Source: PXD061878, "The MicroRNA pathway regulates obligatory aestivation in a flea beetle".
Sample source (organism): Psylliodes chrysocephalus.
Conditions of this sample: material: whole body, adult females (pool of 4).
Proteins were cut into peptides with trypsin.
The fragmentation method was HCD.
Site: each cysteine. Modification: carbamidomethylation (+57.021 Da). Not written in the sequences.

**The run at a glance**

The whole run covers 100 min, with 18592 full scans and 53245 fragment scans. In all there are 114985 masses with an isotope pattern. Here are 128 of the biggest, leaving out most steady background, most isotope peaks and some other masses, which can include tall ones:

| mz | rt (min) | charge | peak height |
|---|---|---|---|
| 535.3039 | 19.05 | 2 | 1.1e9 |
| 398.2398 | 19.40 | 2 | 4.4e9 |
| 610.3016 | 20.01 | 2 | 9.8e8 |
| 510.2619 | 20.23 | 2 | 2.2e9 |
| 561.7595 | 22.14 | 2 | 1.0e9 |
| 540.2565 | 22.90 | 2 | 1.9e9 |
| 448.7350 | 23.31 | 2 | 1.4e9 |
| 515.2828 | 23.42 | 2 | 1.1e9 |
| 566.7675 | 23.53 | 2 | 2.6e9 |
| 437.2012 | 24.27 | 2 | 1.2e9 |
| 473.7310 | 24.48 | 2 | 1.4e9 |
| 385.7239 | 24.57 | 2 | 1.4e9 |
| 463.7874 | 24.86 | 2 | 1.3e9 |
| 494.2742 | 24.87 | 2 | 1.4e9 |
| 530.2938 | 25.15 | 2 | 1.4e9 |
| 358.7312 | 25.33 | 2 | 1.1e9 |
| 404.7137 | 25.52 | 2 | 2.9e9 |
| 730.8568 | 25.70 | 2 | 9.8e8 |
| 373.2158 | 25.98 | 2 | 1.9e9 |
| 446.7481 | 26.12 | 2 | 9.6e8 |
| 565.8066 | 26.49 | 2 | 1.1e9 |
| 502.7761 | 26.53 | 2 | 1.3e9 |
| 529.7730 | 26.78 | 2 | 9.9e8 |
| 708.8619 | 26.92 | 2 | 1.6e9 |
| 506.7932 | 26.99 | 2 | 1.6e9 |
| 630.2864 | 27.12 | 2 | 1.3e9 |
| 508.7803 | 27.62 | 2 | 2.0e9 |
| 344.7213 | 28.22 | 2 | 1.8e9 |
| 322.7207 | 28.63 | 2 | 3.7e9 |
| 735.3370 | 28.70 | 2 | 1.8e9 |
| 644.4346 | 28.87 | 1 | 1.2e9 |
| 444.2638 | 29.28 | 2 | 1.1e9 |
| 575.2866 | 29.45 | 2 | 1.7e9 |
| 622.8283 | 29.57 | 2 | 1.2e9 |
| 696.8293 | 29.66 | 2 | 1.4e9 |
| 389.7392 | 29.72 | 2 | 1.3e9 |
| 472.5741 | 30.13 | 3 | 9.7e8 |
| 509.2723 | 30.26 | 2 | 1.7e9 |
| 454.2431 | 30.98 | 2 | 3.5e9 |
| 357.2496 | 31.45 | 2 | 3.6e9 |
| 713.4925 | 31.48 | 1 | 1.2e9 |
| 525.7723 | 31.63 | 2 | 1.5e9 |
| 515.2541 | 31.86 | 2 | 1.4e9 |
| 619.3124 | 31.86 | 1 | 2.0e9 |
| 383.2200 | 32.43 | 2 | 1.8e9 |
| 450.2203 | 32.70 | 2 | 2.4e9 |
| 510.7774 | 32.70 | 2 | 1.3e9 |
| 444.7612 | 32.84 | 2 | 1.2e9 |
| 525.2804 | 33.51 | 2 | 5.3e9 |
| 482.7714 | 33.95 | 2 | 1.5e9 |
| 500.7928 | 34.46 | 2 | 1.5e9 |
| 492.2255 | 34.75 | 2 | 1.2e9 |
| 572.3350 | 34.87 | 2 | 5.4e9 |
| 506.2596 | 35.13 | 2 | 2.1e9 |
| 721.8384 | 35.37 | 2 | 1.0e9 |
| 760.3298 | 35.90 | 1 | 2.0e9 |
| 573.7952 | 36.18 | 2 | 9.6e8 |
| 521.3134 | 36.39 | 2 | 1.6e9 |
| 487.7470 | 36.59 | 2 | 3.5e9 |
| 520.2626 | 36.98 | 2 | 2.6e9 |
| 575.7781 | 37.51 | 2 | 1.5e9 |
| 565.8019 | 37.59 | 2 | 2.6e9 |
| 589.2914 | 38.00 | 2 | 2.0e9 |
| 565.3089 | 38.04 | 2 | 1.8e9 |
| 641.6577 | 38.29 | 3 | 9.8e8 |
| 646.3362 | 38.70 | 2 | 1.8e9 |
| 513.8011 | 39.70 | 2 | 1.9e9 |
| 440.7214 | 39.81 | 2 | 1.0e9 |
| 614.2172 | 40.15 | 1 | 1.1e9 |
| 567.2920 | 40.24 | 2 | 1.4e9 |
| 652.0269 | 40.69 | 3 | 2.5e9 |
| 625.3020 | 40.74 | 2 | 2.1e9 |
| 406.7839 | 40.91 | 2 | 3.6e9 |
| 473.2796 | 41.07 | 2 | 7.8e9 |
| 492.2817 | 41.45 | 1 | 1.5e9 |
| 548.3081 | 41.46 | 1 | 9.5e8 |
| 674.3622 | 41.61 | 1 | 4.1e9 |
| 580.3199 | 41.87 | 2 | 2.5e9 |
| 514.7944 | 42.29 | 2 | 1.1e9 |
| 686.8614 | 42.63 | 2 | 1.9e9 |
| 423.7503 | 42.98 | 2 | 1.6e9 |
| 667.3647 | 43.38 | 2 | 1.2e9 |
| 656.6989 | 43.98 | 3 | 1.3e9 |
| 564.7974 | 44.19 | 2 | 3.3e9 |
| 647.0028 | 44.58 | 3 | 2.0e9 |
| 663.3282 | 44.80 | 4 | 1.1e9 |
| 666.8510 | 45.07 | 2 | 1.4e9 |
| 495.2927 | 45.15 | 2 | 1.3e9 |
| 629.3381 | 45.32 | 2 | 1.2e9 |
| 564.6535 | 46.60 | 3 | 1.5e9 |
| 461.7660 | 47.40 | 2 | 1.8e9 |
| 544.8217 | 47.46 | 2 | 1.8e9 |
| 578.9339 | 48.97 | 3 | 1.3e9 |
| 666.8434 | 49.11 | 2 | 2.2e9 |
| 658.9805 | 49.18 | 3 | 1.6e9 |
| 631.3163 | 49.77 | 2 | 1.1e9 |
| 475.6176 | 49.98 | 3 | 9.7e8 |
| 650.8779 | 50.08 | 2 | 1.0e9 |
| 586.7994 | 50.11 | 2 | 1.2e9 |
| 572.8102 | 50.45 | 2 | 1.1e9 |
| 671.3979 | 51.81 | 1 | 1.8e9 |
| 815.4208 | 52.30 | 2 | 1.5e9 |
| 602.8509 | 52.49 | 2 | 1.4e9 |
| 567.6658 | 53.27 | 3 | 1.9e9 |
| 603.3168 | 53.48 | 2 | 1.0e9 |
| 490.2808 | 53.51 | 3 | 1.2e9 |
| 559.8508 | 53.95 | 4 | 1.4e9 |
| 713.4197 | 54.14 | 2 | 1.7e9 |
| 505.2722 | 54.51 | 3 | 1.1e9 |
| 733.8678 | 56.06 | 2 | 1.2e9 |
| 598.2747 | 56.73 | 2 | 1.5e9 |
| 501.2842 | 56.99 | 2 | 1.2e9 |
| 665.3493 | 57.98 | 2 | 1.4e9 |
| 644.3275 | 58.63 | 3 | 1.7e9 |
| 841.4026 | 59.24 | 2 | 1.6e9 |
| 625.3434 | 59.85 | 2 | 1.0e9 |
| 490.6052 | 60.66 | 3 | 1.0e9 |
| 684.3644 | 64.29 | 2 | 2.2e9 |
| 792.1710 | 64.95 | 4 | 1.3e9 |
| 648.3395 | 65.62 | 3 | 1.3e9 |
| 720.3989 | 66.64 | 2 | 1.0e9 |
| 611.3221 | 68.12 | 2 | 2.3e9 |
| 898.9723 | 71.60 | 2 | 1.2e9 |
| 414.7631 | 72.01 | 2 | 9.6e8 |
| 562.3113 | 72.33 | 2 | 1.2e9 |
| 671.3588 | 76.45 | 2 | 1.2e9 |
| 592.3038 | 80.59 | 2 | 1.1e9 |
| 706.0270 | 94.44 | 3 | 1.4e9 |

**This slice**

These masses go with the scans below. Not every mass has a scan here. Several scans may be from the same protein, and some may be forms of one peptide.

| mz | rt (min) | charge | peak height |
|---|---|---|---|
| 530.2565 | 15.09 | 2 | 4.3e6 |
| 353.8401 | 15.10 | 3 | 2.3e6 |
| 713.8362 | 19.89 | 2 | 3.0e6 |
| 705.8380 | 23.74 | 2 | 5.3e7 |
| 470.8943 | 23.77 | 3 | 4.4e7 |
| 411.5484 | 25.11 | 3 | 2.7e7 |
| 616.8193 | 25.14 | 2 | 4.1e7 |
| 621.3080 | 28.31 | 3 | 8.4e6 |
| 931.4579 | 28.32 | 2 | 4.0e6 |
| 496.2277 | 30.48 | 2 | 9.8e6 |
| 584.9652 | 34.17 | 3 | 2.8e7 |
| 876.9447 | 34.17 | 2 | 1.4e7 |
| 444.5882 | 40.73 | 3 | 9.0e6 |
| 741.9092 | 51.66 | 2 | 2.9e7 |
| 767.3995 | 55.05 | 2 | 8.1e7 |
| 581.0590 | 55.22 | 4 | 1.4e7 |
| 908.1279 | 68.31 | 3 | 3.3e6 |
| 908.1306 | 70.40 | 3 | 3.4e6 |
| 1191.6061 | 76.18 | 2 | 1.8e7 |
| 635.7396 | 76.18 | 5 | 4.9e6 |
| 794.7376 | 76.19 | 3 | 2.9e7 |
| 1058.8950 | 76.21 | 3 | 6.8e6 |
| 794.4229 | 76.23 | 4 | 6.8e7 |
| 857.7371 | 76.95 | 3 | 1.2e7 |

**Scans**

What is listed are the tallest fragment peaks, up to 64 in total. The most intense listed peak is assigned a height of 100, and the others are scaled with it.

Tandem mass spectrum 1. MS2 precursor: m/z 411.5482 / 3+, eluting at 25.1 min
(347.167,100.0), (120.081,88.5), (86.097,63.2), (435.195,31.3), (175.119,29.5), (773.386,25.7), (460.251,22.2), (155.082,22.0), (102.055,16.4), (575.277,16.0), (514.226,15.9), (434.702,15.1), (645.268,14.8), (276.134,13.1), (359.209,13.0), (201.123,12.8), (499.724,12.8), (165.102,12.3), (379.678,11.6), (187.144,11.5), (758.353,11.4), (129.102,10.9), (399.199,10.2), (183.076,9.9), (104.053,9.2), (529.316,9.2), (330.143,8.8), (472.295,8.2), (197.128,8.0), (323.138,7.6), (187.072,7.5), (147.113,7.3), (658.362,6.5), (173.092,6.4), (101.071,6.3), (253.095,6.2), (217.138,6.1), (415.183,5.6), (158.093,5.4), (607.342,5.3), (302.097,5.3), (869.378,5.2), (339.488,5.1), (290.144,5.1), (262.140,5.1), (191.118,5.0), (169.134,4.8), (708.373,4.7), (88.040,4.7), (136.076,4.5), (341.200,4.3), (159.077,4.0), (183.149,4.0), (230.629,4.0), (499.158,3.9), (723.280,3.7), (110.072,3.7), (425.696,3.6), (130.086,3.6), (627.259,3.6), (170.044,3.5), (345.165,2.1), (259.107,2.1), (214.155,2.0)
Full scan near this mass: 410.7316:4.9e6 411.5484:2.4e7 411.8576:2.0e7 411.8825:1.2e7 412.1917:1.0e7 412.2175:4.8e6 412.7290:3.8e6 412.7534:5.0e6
Identified fragments:
86.097	imm(L/I)
88.040	imm(D)
102.055	imm(E)
104.053	imm(M)
158.093	y1-NH3
159.077	GE-CO internal
175.119	y1
187.072	GE internal
230.629	y4(2+)
290.144	y2
302.097	GED internal
330.143	y3-NH3
341.200	b3-H2O
347.167	y3
359.209	b3
415.183	LGED internal
460.251	y4
472.295	b4
529.316	b5
575.277	y5
658.362	b6
773.386	b7
Match: KMVLGEDIGDR (confidence 0.99)
Source protein: Uncharacterized protein (PSYICH_LOCUS1980, A0A9P0G516)
Further peaks fit a co-eluting peptide: EAFQLMDHDK, 3+, precursor 411.86. Ions: y1 147.113, y2 262.140, y3 399.199, y4 514.226, y5 645.268, y6 758.353

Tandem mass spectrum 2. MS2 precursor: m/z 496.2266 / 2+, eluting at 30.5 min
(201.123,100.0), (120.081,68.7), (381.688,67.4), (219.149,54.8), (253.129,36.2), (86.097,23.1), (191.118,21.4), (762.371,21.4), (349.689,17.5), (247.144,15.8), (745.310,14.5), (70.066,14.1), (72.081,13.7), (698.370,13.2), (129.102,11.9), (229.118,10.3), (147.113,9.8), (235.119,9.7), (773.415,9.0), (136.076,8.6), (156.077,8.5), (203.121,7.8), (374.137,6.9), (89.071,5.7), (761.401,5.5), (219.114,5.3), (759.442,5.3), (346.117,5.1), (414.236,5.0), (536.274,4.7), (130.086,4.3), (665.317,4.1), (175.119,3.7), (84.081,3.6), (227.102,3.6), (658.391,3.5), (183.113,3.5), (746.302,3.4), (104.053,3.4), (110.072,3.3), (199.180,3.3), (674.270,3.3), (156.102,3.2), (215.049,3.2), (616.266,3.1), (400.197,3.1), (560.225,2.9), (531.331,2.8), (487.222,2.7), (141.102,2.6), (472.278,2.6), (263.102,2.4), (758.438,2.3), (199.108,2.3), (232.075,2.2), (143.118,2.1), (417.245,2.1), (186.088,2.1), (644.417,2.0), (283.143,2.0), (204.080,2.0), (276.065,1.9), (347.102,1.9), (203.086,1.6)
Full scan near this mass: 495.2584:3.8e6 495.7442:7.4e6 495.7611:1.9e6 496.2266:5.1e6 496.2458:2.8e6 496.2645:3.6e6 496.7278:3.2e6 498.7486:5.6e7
Identified fragments:
70.066	imm(P)
72.081	imm(V)
110.072	imm(H)
120.081	imm(F)
156.077	y1
219.149	a2
235.119	y2-H2O
247.144	b2
253.129	y2
346.117	ANC internal
400.197	y3
487.222	precursor-H2O(2+)
560.225	y4
674.270	y5
745.310	y6
Match: FVANCFPH (confidence 0.99)
Source protein: Inorganic pyrophosphatase (PSYICH_LOCUS2874, A0A9P0CF18)

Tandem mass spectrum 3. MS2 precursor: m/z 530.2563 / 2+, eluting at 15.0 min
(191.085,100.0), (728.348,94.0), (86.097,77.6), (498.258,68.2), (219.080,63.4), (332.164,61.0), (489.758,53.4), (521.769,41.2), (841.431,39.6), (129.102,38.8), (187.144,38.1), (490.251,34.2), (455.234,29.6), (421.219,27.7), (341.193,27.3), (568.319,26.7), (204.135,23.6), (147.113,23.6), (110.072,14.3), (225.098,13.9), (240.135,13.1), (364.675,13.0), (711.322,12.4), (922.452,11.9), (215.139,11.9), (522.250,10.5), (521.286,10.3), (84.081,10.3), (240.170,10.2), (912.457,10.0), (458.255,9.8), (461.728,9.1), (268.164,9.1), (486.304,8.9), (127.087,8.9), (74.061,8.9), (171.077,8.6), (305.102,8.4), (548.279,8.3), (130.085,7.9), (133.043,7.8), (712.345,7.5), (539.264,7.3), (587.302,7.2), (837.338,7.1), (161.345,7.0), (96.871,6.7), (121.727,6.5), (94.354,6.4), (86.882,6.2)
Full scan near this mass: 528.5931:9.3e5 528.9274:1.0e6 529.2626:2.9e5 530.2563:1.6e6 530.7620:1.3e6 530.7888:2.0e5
Identified fragments:
84.081	imm(K-NH3)
86.097	imm(L/I)
110.072	imm(H)
129.102	y1-H2O
130.085	y1-NH3
133.043	imm(C(cam))
147.113	y1
191.085	a2
204.135	y2
219.080	b2
268.164	b3-CH4SO
332.164	b3
341.193	y3
364.675	y6(2+)
421.219	y7(2+)
455.234	y4
498.258	precursor-CH4SO(2+)
568.319	y5
711.322	y6-NH3
728.348	y6
841.431	y7
912.457	y8
Match: M[Oxidation]AICINHGK (confidence 0.99)
Source protein: Uncharacterized protein (PSYICH_LOCUS1980, A0A9P0G516)

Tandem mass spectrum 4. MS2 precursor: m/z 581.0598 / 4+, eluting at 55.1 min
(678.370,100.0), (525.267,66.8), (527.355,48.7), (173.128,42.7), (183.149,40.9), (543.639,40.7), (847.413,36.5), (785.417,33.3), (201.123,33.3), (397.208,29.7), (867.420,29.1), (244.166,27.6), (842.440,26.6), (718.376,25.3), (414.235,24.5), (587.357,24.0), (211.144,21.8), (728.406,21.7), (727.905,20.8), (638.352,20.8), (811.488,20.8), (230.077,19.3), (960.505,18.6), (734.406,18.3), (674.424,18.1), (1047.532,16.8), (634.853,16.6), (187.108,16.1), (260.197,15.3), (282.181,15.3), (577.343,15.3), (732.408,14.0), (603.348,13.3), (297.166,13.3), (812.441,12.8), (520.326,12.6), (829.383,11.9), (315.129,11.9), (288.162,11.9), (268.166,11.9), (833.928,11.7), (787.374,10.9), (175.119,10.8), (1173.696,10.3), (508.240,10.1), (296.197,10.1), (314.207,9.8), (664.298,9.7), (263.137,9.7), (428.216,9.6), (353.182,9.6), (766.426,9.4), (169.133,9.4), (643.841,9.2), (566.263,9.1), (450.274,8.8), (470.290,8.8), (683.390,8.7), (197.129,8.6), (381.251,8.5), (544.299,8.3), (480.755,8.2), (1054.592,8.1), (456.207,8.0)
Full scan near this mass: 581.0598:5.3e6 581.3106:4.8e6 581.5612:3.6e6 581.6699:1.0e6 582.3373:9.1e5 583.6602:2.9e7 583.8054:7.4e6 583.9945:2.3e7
Identified fragments:
183.149	a2
187.108	VS internal
211.144	b2
230.077	ND internal
260.197	y2
268.166	PGL internal
282.181	b3
315.129	ADQ internal
381.251	PGLL internal
397.208	b4
428.216	IADQ internal
470.290	y8(2+)
508.240	b5-NH3
525.267	b5
527.355	y5
577.343	y10(2+)
634.853	y11(2+)
638.352	b6
674.424	y6
678.370	y12(2+)
727.905	y13(2+)
728.406	y13(2+) isotope
785.417	y14(2+)
811.488	y7
833.928	y15-NH3(2+)
842.440	y15(2+)
867.420	b8
1047.532	y19-NH3(2+)
Match: PIADQLNDVSDVDKHFPGLLK (confidence 0.99)
Source protein: Inorganic pyrophosphatase (PSYICH_LOCUS2874, A0A9P0CF18)

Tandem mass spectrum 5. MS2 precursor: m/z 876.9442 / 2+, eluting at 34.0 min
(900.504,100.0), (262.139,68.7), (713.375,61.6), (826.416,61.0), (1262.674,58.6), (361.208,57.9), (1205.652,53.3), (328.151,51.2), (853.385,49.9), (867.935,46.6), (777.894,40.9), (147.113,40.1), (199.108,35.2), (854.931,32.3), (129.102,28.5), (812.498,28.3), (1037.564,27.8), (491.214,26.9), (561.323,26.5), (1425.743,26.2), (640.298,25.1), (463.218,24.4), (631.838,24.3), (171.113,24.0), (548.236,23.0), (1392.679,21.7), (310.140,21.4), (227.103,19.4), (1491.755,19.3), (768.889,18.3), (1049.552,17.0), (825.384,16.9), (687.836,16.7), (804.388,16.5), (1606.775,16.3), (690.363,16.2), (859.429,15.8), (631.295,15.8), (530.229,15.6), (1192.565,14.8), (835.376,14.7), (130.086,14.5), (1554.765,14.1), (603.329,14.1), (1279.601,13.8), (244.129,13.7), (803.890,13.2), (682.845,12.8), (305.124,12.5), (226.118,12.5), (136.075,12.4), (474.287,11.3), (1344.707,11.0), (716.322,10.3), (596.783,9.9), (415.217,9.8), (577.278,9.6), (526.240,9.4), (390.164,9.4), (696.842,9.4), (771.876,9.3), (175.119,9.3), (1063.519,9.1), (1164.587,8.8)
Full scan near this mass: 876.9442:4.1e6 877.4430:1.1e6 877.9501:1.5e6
Identified fragments:
129.102	y1-H2O
130.086	y1-NH3
136.075	imm(Y)
147.113	y1
171.113	a2
199.108	b2
226.118	GPA internal
227.103	PE internal
244.129	y2-H2O
262.139	y2
310.140	b3-H2O
328.151	b3
361.208	y3
390.164	PEY internal
415.217	SIVD internal
463.218	a4
474.287	y4
491.214	b4
530.229	b5-H2O
548.236	b5
561.323	y5
596.783	b11(2+)
603.329	y11(2+)
631.295	b12-H2O(2+)
631.838	y12(2+)
640.298	b12(2+)
687.836	b13-H2O(2+)
690.363	y6
696.842	b13(2+)
713.375	y13(2+)
716.322	b7
768.889	y14-H2O(2+)
777.894	y14(2+)
803.890	b15(2+)
804.388	b15(2+) isotope
825.384	a8
826.416	y15(2+)
835.376	b8-H2O
853.385	b8
867.935	precursor-H2O(2+)
900.504	y8
1037.564	y9
1063.519	b10
1192.565	b11
1205.652	y11
1262.674	y12
1279.601	b12
1392.679	b13
1425.743	y13
1491.755	b14
1554.765	y14
1606.775	b15
Match: TPEYGPAHPIESIVDK (confidence 0.99)
Source protein: Inorganic pyrophosphatase (PSYICH_LOCUS2874, A0A9P0CF18)

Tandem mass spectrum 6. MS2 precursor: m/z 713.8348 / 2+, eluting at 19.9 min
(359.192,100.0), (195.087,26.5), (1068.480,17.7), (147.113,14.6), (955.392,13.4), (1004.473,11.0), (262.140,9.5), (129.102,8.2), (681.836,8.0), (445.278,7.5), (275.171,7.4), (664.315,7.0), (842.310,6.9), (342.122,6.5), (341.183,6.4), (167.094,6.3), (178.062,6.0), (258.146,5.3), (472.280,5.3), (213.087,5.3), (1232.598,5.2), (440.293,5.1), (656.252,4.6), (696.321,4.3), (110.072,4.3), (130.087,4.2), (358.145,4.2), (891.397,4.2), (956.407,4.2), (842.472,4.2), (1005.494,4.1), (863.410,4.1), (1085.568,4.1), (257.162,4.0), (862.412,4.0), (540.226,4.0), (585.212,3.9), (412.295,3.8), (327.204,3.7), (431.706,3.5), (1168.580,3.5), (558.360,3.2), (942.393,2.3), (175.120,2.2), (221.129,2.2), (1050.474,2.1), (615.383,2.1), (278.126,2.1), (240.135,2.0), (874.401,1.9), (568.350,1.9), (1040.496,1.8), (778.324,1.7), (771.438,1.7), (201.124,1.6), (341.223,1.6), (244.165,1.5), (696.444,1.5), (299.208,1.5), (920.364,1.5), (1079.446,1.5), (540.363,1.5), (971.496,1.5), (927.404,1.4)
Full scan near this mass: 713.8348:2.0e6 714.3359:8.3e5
Identified fragments:
110.072	imm(H)
129.102	y1-H2O
130.087	y1-NH3
147.113	y1
167.094	a2
195.087	b2
213.087	PD internal
262.140	y2
278.126	b3-CH4SO
341.183	y3-H2O
342.122	b3
359.192	y3
472.280	y4
585.212	b5
656.252	b6
681.836	precursor-CH4SO(2+)
771.438	y7
842.310	b8
842.472	y8
891.397	b9-CH4SO
927.404	a9
955.392	b9
971.496	y9
1050.474	b10-H2O
1068.480	b10
1085.568	y10
1168.580	y11-CH4SO
1232.598	y11
Match: GHM[Oxidation]NEAGELIPDK (confidence 0.99)
Source protein: Uncharacterized protein (PSYICH_LOCUS1980, A0A9P0G516)

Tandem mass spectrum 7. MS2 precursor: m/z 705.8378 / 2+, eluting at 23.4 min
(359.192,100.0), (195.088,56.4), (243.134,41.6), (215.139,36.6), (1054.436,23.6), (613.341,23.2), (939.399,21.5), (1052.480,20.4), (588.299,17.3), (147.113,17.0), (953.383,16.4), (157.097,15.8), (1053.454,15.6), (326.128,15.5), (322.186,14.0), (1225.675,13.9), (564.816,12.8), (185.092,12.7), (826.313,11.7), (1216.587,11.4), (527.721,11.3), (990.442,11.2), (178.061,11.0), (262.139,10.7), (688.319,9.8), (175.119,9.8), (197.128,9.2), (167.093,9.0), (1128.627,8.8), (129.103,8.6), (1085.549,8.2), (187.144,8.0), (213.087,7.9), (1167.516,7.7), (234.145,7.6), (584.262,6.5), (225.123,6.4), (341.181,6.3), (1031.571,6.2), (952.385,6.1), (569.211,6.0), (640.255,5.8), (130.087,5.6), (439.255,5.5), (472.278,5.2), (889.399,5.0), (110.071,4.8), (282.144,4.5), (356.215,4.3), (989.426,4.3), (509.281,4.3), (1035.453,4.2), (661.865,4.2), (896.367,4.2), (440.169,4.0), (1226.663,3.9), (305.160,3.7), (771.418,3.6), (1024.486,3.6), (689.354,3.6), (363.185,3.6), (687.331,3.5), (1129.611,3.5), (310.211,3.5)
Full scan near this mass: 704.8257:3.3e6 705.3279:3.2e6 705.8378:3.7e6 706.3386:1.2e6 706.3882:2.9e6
Compared with scan 6, the neutral mass is about 15.99 Da lighter. The peaks in common include that scan's b2, y1, y2, y3, y4 and y10. Moved by the same mass: scan 6's b3 to 326.128, b5 to 569.211, b6 to 640.255, b8 to 826.313, b9 to 939.399.
Identified fragments:
110.071	imm(H)
129.103	y1-H2O
130.087	y1-NH3
147.113	y1
167.093	a2
185.092	PD-CO internal
195.088	b2
213.087	PD internal
262.139	y2
326.128	b3
341.181	y3-H2O
359.192	y3
439.255	LIPD internal
440.169	b4
472.278	y4
569.211	b5
640.255	b6
771.418	y7
826.313	b8
939.399	b9
1024.486	a10
1035.453	b10-NH3
1052.480	b10
1085.549	y10
1216.587	y11
Match: GHMNEAGELIPDK (confidence 0.99)
Source protein: Uncharacterized protein (PSYICH_LOCUS1980, A0A9P0G516)
Further peaks fit a co-eluting peptide: ELITGCM[Oxidation]PQESK, 2+, precursor 704.82. Ions: y2 234.145, b2 243.134, b3 356.215, y3 363.185, y5 588.299, y8 952.385

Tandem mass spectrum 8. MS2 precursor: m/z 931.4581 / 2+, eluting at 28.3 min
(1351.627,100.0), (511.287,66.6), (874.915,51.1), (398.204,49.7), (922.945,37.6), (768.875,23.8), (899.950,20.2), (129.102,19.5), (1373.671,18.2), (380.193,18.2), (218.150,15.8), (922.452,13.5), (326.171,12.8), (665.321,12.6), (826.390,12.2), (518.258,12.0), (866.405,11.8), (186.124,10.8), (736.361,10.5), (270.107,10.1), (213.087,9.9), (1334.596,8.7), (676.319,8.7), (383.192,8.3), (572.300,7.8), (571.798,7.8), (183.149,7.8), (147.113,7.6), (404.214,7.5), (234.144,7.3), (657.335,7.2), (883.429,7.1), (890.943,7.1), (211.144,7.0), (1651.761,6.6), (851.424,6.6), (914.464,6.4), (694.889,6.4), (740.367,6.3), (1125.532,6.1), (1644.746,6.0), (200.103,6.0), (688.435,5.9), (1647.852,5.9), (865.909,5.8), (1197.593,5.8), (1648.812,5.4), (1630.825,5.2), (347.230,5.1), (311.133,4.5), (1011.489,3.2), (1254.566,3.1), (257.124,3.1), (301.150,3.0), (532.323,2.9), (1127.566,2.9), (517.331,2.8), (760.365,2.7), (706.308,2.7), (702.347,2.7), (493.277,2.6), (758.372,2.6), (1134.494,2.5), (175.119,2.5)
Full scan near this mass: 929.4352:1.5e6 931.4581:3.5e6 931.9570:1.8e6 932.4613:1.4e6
Identified fragments:
129.102	y1-H2O
147.113	y1
183.149	a2
186.124	GK internal
211.144	b2
213.087	PD internal
218.150	y2
270.107	PDG internal
301.150	DGK internal
326.171	b3
383.192	b4
398.204	PDGK internal
404.214	y4
493.277	b5-H2O
511.287	b5
518.258	y5
665.321	y6
676.319	y12(2+)
736.361	y7
740.367	y13(2+)
758.372	b14(2+)
760.365	y14-NH3(2+)
768.875	y14(2+)
826.390	y15(2+)
851.424	b8
865.909	y16-H2O(2+)
866.405	y8-NH3
874.915	y16(2+)
883.429	y8
922.452	precursor-H2O(2+)
922.945	precursor-NH3(2+)
1011.489	y9
1125.532	y10
1197.593	b11
1254.566	y11
1334.596	y12-NH3
1351.627	y12
1651.761	y15
Match: IPDGKPENQFAFNGEAK (confidence 0.99)
Source protein: Inorganic pyrophosphatase (PSYICH_LOCUS2874, A0A9P0CF18)

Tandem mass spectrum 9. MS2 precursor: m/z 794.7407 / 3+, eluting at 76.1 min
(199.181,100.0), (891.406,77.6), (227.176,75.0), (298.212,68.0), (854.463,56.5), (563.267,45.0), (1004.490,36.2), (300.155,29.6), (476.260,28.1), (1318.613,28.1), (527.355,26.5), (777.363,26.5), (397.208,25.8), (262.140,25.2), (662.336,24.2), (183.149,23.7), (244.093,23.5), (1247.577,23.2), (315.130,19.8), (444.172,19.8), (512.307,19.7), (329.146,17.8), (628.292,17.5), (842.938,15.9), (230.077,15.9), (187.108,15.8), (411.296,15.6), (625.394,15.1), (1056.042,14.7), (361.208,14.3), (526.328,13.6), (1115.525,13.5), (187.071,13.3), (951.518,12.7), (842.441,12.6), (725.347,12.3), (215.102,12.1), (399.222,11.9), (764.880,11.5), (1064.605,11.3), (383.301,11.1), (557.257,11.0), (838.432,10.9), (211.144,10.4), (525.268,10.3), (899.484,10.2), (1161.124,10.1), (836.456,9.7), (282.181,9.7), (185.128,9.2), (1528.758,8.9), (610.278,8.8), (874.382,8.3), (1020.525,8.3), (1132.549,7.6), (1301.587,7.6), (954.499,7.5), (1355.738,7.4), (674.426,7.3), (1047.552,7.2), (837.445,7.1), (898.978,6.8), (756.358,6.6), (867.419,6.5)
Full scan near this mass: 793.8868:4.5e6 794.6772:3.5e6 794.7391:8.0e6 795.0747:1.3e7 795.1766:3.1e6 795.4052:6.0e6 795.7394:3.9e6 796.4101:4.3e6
Identified fragments:
183.149	PI-CO internal
185.128	IA internal
187.071	AD internal
187.108	VS internal
199.181	a2
211.144	PI internal
215.102	DV internal
227.176	b2
230.077	ND internal
244.093	DQ internal
262.140	y2
282.181	PIA internal
298.212	b3
300.155	AID internal
315.130	ADQ internal
329.146	DVN internal
361.208	y3
383.301	a4
397.208	DPIA internal
399.222	AIDV internal
411.296	b4
444.172	DVND internal
525.268	PIADQ internal
526.328	b5
563.267	y5
625.394	b6
662.336	y6
764.880	y14(2+)
777.363	y7
836.456	b8-H2O
854.463	b8
874.382	y8-NH3
891.406	y8
951.518	b9
1004.490	y9
1064.605	b10
1115.525	y10-NH3
1132.549	y10
1247.577	y11
1301.587	y12-NH3
1318.613	y12
1528.758	y14
Match: LIAIDVNDPIADQLNDVSDVDK (confidence 0.99)
Source protein: Inorganic pyrophosphatase (PSYICH_LOCUS2874, A0A9P0CF18)

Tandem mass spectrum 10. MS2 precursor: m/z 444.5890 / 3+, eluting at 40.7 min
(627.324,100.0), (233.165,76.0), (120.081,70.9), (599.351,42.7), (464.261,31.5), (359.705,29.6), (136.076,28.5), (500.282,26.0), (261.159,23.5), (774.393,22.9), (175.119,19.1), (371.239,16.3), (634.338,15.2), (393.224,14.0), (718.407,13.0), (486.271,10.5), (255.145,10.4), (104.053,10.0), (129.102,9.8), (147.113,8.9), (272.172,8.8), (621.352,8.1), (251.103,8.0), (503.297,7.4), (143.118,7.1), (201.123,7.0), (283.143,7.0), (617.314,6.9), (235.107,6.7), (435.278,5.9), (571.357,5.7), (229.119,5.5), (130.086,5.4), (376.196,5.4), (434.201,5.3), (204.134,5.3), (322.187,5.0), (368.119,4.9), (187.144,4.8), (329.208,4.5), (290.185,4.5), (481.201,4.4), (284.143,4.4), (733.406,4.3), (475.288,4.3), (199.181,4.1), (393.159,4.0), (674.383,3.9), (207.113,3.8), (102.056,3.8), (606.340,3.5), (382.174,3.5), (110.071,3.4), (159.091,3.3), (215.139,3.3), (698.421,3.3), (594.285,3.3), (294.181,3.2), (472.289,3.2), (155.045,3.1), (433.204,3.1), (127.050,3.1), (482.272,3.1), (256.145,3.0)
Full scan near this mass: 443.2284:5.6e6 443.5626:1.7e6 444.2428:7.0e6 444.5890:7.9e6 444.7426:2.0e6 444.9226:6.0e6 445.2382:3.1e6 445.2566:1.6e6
Identified fragments:
102.056	imm(E)
104.053	imm(M)
120.081	imm(F)
175.119	y1
255.145	y2-NH3
272.172	y2
371.239	y3
393.159	FNM internal
482.272	y4-H2O
486.271	b4-NH3
500.282	y4
503.297	b4
599.351	y5
606.340	a5
617.314	b5-NH3
634.338	b5
698.421	y6
733.406	b6
Match: KIFNMVVEVPR (confidence 0.99)
Source protein: Inorganic pyrophosphatase (PSYICH_LOCUS2874, A0A9P0CF18)
Further peaks fit a co-eluting peptide: LFYAFAR, 2+, precursor 444.24. Ions: b2 261.159, y3 393.224, y4 464.261, y5 627.324, y6 774.393

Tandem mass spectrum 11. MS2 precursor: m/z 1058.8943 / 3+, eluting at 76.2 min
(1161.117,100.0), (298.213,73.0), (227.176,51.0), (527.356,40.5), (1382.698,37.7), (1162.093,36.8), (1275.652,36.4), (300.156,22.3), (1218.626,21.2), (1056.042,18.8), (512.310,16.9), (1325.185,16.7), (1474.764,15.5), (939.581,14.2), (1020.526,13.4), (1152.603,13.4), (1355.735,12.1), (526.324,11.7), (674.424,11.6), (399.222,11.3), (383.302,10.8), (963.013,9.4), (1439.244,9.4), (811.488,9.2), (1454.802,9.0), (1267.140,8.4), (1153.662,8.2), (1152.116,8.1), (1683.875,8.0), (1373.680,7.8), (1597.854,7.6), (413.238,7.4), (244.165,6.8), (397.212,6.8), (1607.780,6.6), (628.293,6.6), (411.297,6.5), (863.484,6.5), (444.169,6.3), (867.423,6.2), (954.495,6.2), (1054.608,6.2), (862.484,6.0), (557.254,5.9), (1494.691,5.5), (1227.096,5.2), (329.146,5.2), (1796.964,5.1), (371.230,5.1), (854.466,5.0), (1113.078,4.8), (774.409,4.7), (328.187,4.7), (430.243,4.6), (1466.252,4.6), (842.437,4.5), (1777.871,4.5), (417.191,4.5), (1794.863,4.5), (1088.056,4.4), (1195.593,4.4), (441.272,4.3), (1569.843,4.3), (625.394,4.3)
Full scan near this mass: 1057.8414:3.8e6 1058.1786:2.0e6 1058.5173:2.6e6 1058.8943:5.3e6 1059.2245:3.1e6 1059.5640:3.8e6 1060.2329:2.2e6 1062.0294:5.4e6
Relative to scan 9, this peptide measures about 792.46 Da heavier. Shared peaks include scan 9's b2, b3, b4, b5, b6 and b8. Shifted by that mass: that scan's y2 to 1054.608 (y9 here), y5 to 1355.735 (y12 here), y6 to 1454.802 (y13 here), y7 to 1569.843 (y14 here), y8 to 1683.875 (y15 here).
Identified fragments:
227.176	b2
298.213	b3
300.156	AID internal
328.187	IDV internal
329.146	DVN internal
383.302	a4
397.212	DPIA internal
399.222	AIDV internal
411.297	b4
413.238	IAID internal
526.324	b5
527.356	y5
625.394	b6
674.424	y6
811.488	y7
842.437	y15(2+)
854.466	b8
939.581	y8
954.495	y17-NH3(2+)
963.013	y17(2+)
1020.526	y18(2+)
1054.608	y9
1056.042	y19(2+)
1152.116	y21-H2O(2+)
1152.603	y21-NH3(2+)
1161.117	y21(2+)
1218.626	y22(2+)
1267.140	y23-NH3(2+)
1275.652	y23(2+)
1325.185	y24(2+)
1355.735	y12
1373.680	y25-H2O(2+)
1382.698	y25(2+)
1439.244	y26(2+)
1454.802	y13
1466.252	y27-NH3(2+)
1474.764	y27(2+)
1569.843	y14
1683.875	y15
1796.964	y16
Match: LIAIDVNDPIADQLNDVSDVDKHFPGLLK (confidence 0.99)
Source protein: Inorganic pyrophosphatase (PSYICH_LOCUS2874, A0A9P0CF18)

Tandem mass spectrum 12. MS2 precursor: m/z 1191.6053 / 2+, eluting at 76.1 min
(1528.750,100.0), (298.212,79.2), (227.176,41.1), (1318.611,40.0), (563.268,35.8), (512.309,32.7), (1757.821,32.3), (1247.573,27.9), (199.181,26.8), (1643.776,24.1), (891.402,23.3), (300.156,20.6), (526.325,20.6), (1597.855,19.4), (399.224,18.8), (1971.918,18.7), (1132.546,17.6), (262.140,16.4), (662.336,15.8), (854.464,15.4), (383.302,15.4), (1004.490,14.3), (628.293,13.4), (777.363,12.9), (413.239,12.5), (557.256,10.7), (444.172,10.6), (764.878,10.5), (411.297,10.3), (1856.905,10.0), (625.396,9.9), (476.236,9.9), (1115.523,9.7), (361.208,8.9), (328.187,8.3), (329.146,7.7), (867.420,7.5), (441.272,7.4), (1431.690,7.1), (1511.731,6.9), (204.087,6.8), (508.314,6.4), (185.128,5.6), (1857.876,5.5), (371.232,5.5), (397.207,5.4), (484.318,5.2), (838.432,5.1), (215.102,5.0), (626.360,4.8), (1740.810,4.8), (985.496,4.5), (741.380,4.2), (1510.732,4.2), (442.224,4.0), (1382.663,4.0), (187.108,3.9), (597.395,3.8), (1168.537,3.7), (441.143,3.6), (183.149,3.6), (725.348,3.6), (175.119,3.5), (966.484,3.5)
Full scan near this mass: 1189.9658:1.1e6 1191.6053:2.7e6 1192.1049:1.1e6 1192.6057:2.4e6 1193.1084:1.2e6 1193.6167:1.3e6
The same neutral mass as scan 9, at another charge and at about the same time. The peaks in common include scan 9's y7, y8, y9, y10, y11, y12, y14 and y14(2+).
Identified fragments:
185.128	IA internal
187.108	VS internal
199.181	a2
215.102	DV internal
227.176	b2
262.140	y2
298.212	b3
300.156	AID internal
328.187	IDV internal
329.146	DVN internal
361.208	y3
383.302	a4
397.207	DPIA internal
399.224	AIDV internal
411.297	b4
413.239	IAID internal
444.172	DVND internal
476.236	y4
508.314	b5-H2O
526.325	b5
563.268	y5
597.395	a6
625.396	b6
662.336	y6
764.878	y14(2+)
777.363	y7
854.464	b8
891.402	y8
1004.490	y9
1115.523	y10-NH3
1132.546	y10
1247.573	y11
1318.611	y12
1431.690	y13
1510.732	y14-H2O
1511.731	y14-NH3
1528.750	y14
1643.776	y15
1757.821	y16
1971.918	y18
Match: LIAIDVNDPIADQLNDVSDVDK (confidence 0.99)
Source protein: Inorganic pyrophosphatase (PSYICH_LOCUS2874, A0A9P0CF18)

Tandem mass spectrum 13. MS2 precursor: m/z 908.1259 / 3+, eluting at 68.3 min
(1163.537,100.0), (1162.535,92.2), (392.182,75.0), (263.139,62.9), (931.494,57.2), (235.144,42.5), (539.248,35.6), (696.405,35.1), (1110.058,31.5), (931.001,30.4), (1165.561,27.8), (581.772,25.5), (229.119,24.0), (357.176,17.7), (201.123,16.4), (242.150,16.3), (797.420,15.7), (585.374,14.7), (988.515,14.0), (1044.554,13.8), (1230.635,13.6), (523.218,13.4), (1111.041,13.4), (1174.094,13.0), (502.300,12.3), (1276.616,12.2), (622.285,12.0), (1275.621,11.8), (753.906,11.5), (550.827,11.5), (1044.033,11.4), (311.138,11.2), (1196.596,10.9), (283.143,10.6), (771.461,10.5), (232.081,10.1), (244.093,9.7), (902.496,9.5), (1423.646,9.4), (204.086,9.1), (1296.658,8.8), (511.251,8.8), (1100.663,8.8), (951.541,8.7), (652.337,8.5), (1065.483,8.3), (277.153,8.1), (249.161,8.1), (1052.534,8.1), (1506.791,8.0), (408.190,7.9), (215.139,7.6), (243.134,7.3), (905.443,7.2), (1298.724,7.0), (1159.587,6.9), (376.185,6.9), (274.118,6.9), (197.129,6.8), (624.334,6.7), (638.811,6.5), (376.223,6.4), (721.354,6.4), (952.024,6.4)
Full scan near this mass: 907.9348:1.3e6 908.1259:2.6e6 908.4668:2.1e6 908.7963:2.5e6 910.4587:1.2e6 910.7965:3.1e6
Identified fragments:
235.144	a2
263.139	b2
357.176	IQD internal
376.223	b3
408.190	y3
523.218	y4
622.285	y5
721.354	y6
753.906	y13(2+)
797.420	y14(2+)
902.496	y16(2+)
931.001	y17(2+)
931.494	y8
988.515	y18(2+)
1044.033	y19-NH3(2+)
1052.534	y19(2+)
1110.058	y20(2+)
1159.587	y10
1165.561	y21-NH3(2+)
1174.094	y21(2+)
1230.635	y22(2+)
1296.658	y11
1506.791	y13
Match: VYIQDQN[Deamidated]GPISPLHDIPLVVDCTK (confidence 0.98)
Source protein: Inorganic pyrophosphatase (PSYICH_LOCUS2874, A0A9P0CF18)

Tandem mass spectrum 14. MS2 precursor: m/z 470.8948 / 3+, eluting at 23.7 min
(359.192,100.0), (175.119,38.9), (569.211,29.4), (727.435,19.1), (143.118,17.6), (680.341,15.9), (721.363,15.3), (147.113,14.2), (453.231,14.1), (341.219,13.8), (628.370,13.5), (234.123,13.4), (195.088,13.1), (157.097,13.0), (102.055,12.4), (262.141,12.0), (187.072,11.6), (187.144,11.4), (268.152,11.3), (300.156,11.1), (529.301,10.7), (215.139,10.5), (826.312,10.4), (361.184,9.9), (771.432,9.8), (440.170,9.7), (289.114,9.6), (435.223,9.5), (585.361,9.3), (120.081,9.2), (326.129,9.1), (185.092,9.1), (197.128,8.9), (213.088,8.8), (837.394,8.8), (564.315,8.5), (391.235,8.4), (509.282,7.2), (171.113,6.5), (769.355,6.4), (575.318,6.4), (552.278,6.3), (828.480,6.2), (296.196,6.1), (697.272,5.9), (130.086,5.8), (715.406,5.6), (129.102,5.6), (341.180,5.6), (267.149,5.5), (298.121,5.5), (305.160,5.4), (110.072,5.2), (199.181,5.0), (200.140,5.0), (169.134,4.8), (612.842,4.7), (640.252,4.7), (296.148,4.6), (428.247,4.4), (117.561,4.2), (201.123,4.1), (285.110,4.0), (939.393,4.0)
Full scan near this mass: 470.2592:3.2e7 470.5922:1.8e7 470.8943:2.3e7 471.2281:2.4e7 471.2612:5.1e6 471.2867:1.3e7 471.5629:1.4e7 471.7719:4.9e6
Same neutral mass as scan 7, in a different charge state and at about the same time. Shared peaks include scan 7's b5, b6, b8, b9, y1, y2, y3 and y7.
Identified fragments:
102.055	imm(E)
110.072	imm(H)
129.102	y1-H2O
130.086	y1-NH3
147.113	y1
195.088	b2
262.141	y2
285.110	b5(2+)
300.156	GEL internal
326.129	b3
341.180	y3-H2O
359.192	y3
440.170	b4
569.211	b5
585.361	y5
640.252	b6
697.272	b7
771.432	y7
826.312	b8
939.393	b9
Match: GHMNEAGELIPDK (confidence 0.99)
Source protein: Uncharacterized protein (PSYICH_LOCUS1980, A0A9P0G516)
Further peaks fit a co-eluting peptide: LTVVTSPPK, 2+, precursor 471.29. Ions: b2 215.139, y3 341.219, y4 428.247, y5 529.301, y6 628.370, y7 727.435, y8 828.480

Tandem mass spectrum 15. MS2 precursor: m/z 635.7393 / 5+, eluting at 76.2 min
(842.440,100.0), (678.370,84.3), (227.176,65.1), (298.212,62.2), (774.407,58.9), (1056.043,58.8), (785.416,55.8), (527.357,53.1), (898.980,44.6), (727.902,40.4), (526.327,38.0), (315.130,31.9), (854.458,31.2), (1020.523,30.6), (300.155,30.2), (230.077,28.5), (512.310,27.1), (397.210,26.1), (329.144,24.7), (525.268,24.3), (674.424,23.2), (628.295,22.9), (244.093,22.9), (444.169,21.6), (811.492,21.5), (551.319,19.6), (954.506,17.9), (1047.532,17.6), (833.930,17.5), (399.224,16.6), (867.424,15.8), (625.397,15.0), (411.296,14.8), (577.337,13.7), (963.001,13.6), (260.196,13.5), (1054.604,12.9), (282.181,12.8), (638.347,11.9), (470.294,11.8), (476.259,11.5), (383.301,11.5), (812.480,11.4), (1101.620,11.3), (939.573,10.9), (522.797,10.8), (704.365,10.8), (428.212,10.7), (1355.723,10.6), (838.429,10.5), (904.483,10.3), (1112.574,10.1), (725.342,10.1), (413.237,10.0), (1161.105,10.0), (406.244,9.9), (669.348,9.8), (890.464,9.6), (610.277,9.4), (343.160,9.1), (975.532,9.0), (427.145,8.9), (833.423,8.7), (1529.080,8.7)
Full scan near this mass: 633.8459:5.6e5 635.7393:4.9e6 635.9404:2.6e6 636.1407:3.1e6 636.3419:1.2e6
Same neutral mass as scan 11, in a different charge state and at about the same time. Recurring here: scan 11's y8, y9, y12, y15(2+), y17(2+), y18(2+), y19(2+) and y21(2+).
Identified fragments:
227.176	b2
230.077	ND internal
244.093	DQ internal
260.196	y2
282.181	PIA internal
298.212	b3
300.155	AID internal
315.130	ADQ internal
329.144	DVN internal
343.160	LND internal
383.301	a4
397.210	DPIA internal
399.224	AIDV internal
406.244	y7(2+)
411.296	b4
413.237	IAID internal
428.212	IADQ internal
444.169	DVND internal
470.294	y8(2+)
525.268	PIADQ internal
526.327	b5
527.357	y5
577.337	y10(2+)
625.397	b6
638.347	PIADQL internal
674.424	y6
678.370	y12(2+)
704.365	y19(3+)
727.902	y13(2+)
774.407	y21(3+)
785.416	y14(2+)
811.492	y7
833.423	y15-H2O(2+)
833.930	y15-NH3(2+)
842.440	y15(2+)
854.458	b8
890.464	y16-NH3(2+)
898.980	y16(2+)
939.573	y8
954.506	y17-NH3(2+)
963.001	y17(2+)
1020.523	y18(2+)
1047.532	y19-NH3(2+)
1054.604	y9
1056.043	y19(2+)
1112.574	y20(2+)
1161.105	y21(2+)
1355.723	y12
Match: LIAIDVNDPIADQLNDVSDVDKHFPGLLK (confidence 0.99)
Source protein: Inorganic pyrophosphatase (PSYICH_LOCUS2874, A0A9P0CF18)

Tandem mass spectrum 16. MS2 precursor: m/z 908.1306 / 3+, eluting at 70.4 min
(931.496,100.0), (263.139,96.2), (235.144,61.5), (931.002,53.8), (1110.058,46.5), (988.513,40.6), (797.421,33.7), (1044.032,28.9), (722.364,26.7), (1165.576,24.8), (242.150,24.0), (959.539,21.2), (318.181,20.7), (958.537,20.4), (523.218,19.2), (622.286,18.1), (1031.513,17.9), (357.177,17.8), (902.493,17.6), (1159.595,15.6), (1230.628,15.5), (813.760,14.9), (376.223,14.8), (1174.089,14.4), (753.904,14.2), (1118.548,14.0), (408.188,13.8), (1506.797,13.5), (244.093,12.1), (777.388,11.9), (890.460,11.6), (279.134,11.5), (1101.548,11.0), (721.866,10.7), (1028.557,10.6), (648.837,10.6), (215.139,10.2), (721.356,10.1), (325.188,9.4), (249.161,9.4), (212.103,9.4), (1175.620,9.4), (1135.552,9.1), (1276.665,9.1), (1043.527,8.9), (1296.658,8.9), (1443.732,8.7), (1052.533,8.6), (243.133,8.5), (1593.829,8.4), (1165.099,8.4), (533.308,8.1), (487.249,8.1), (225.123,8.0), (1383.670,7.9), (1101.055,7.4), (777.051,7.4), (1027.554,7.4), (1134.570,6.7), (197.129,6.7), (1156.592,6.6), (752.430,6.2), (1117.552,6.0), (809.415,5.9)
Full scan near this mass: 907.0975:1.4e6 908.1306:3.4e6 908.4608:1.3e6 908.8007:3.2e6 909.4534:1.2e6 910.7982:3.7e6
Same precursor as scan 13, but 2 min later. Shared peaks include that scan's y14(2+), y16(2+), y17(2+), y18(2+), y19(2+), y20(2+), y21(2+) and y22(2+).
Identified fragments:
235.144	a2
242.150	IQ internal
244.093	QD internal
263.139	b2
357.177	IQD internal
376.223	b3
408.188	y3
487.249	b4-NH3
523.218	y4
622.286	y5
648.837	y11(2+)
721.356	y6
753.904	y13(2+)
797.421	y14(2+)
902.493	y16(2+)
931.002	y17(2+)
931.496	y8
988.513	y18(2+)
1027.554	y9-NH3
1043.527	y19-H2O(2+)
1044.032	y19-NH3(2+)
1052.533	y19(2+)
1101.055	y20-H2O(2+)
1101.548	y20-NH3(2+)
1110.058	y20(2+)
1159.595	y10
1165.576	y21-NH3(2+)
1174.089	y21(2+)
1230.628	y22(2+)
1296.658	y11
1506.797	y13
1593.829	y14
Match: VYIQDQN[Deamidated]GPISPLHDIPLVVDCTK (confidence 0.98)
Source protein: Inorganic pyrophosphatase (PSYICH_LOCUS2874, A0A9P0CF18)

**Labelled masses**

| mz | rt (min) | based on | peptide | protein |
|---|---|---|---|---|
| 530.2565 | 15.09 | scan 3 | M[Oxidation]AICINHGK | Uncharacterized protein (A0A9P0G516) |
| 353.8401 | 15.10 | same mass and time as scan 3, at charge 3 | M[Oxidation]AICINHGK | Uncharacterized protein (A0A9P0G516) |
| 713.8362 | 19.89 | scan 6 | GHM[Oxidation]NEAGELIPDK | Uncharacterized protein (A0A9P0G516) |
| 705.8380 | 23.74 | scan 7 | GHMNEAGELIPDK | Uncharacterized protein (A0A9P0G516) |
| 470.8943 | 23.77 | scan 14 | GHMNEAGELIPDK | Uncharacterized protein (A0A9P0G516) |
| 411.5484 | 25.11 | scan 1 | KMVLGEDIGDR | Uncharacterized protein (A0A9P0G516) |
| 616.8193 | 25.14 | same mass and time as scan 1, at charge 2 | KMVLGEDIGDR | Uncharacterized protein (A0A9P0G516) |
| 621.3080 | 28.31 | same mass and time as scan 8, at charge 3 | IPDGKPENQFAFNGEAK | Inorganic pyrophosphatase (A0A9P0CF18) |
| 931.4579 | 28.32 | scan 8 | IPDGKPENQFAFNGEAK | Inorganic pyrophosphatase (A0A9P0CF18) |
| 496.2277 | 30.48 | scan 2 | FVANCFPH | Inorganic pyrophosphatase (A0A9P0CF18) |
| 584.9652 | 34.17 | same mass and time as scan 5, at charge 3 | TPEYGPAHPIESIVDK | Inorganic pyrophosphatase (A0A9P0CF18) |
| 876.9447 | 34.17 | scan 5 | TPEYGPAHPIESIVDK | Inorganic pyrophosphatase (A0A9P0CF18) |
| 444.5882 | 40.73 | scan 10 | KIFNMVVEVPR | Inorganic pyrophosphatase (A0A9P0CF18) |
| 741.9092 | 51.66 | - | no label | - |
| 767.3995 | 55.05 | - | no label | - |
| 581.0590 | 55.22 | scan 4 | PIADQLNDVSDVDKHFPGLLK | Inorganic pyrophosphatase (A0A9P0CF18) |
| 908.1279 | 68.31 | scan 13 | VYIQDQN[Deamidated]GPISPLHDIPLVVDCTK | Inorganic pyrophosphatase (A0A9P0CF18) |
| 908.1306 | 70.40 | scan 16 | VYIQDQN[Deamidated]GPISPLHDIPLVVDCTK | Inorganic pyrophosphatase (A0A9P0CF18) |
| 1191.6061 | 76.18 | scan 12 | LIAIDVNDPIADQLNDVSDVDK | Inorganic pyrophosphatase (A0A9P0CF18) |
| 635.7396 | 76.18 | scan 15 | LIAIDVNDPIADQLNDVSDVDKHFPGLLK | Inorganic pyrophosphatase (A0A9P0CF18) |
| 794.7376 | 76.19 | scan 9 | LIAIDVNDPIADQLNDVSDVDK | Inorganic pyrophosphatase (A0A9P0CF18) |
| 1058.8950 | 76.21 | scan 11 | LIAIDVNDPIADQLNDVSDVDKHFPGLLK | Inorganic pyrophosphatase (A0A9P0CF18) |
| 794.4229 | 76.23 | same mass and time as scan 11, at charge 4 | LIAIDVNDPIADQLNDVSDVDKHFPGLLK | Inorganic pyrophosphatase (A0A9P0CF18) |
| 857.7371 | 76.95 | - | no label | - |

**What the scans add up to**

- Scans 1, 3, 6, 7 and 14: 3 peptides of Uncharacterized protein (PSYICH_LOCUS1980, A0A9P0G516). These scans cover residues 46-56 and 62-83 of its 137 residues.
- Scans 2, 4, 5, 8, 9, 10, 11, 12, 13, 15 and 16: 8 peptides of Inorganic pyrophosphatase (PSYICH_LOCUS2874, A0A9P0CF18). These scans cover residues 70-104, 132-139, 208-236, 247-263 and 318-333 of its 345 residues.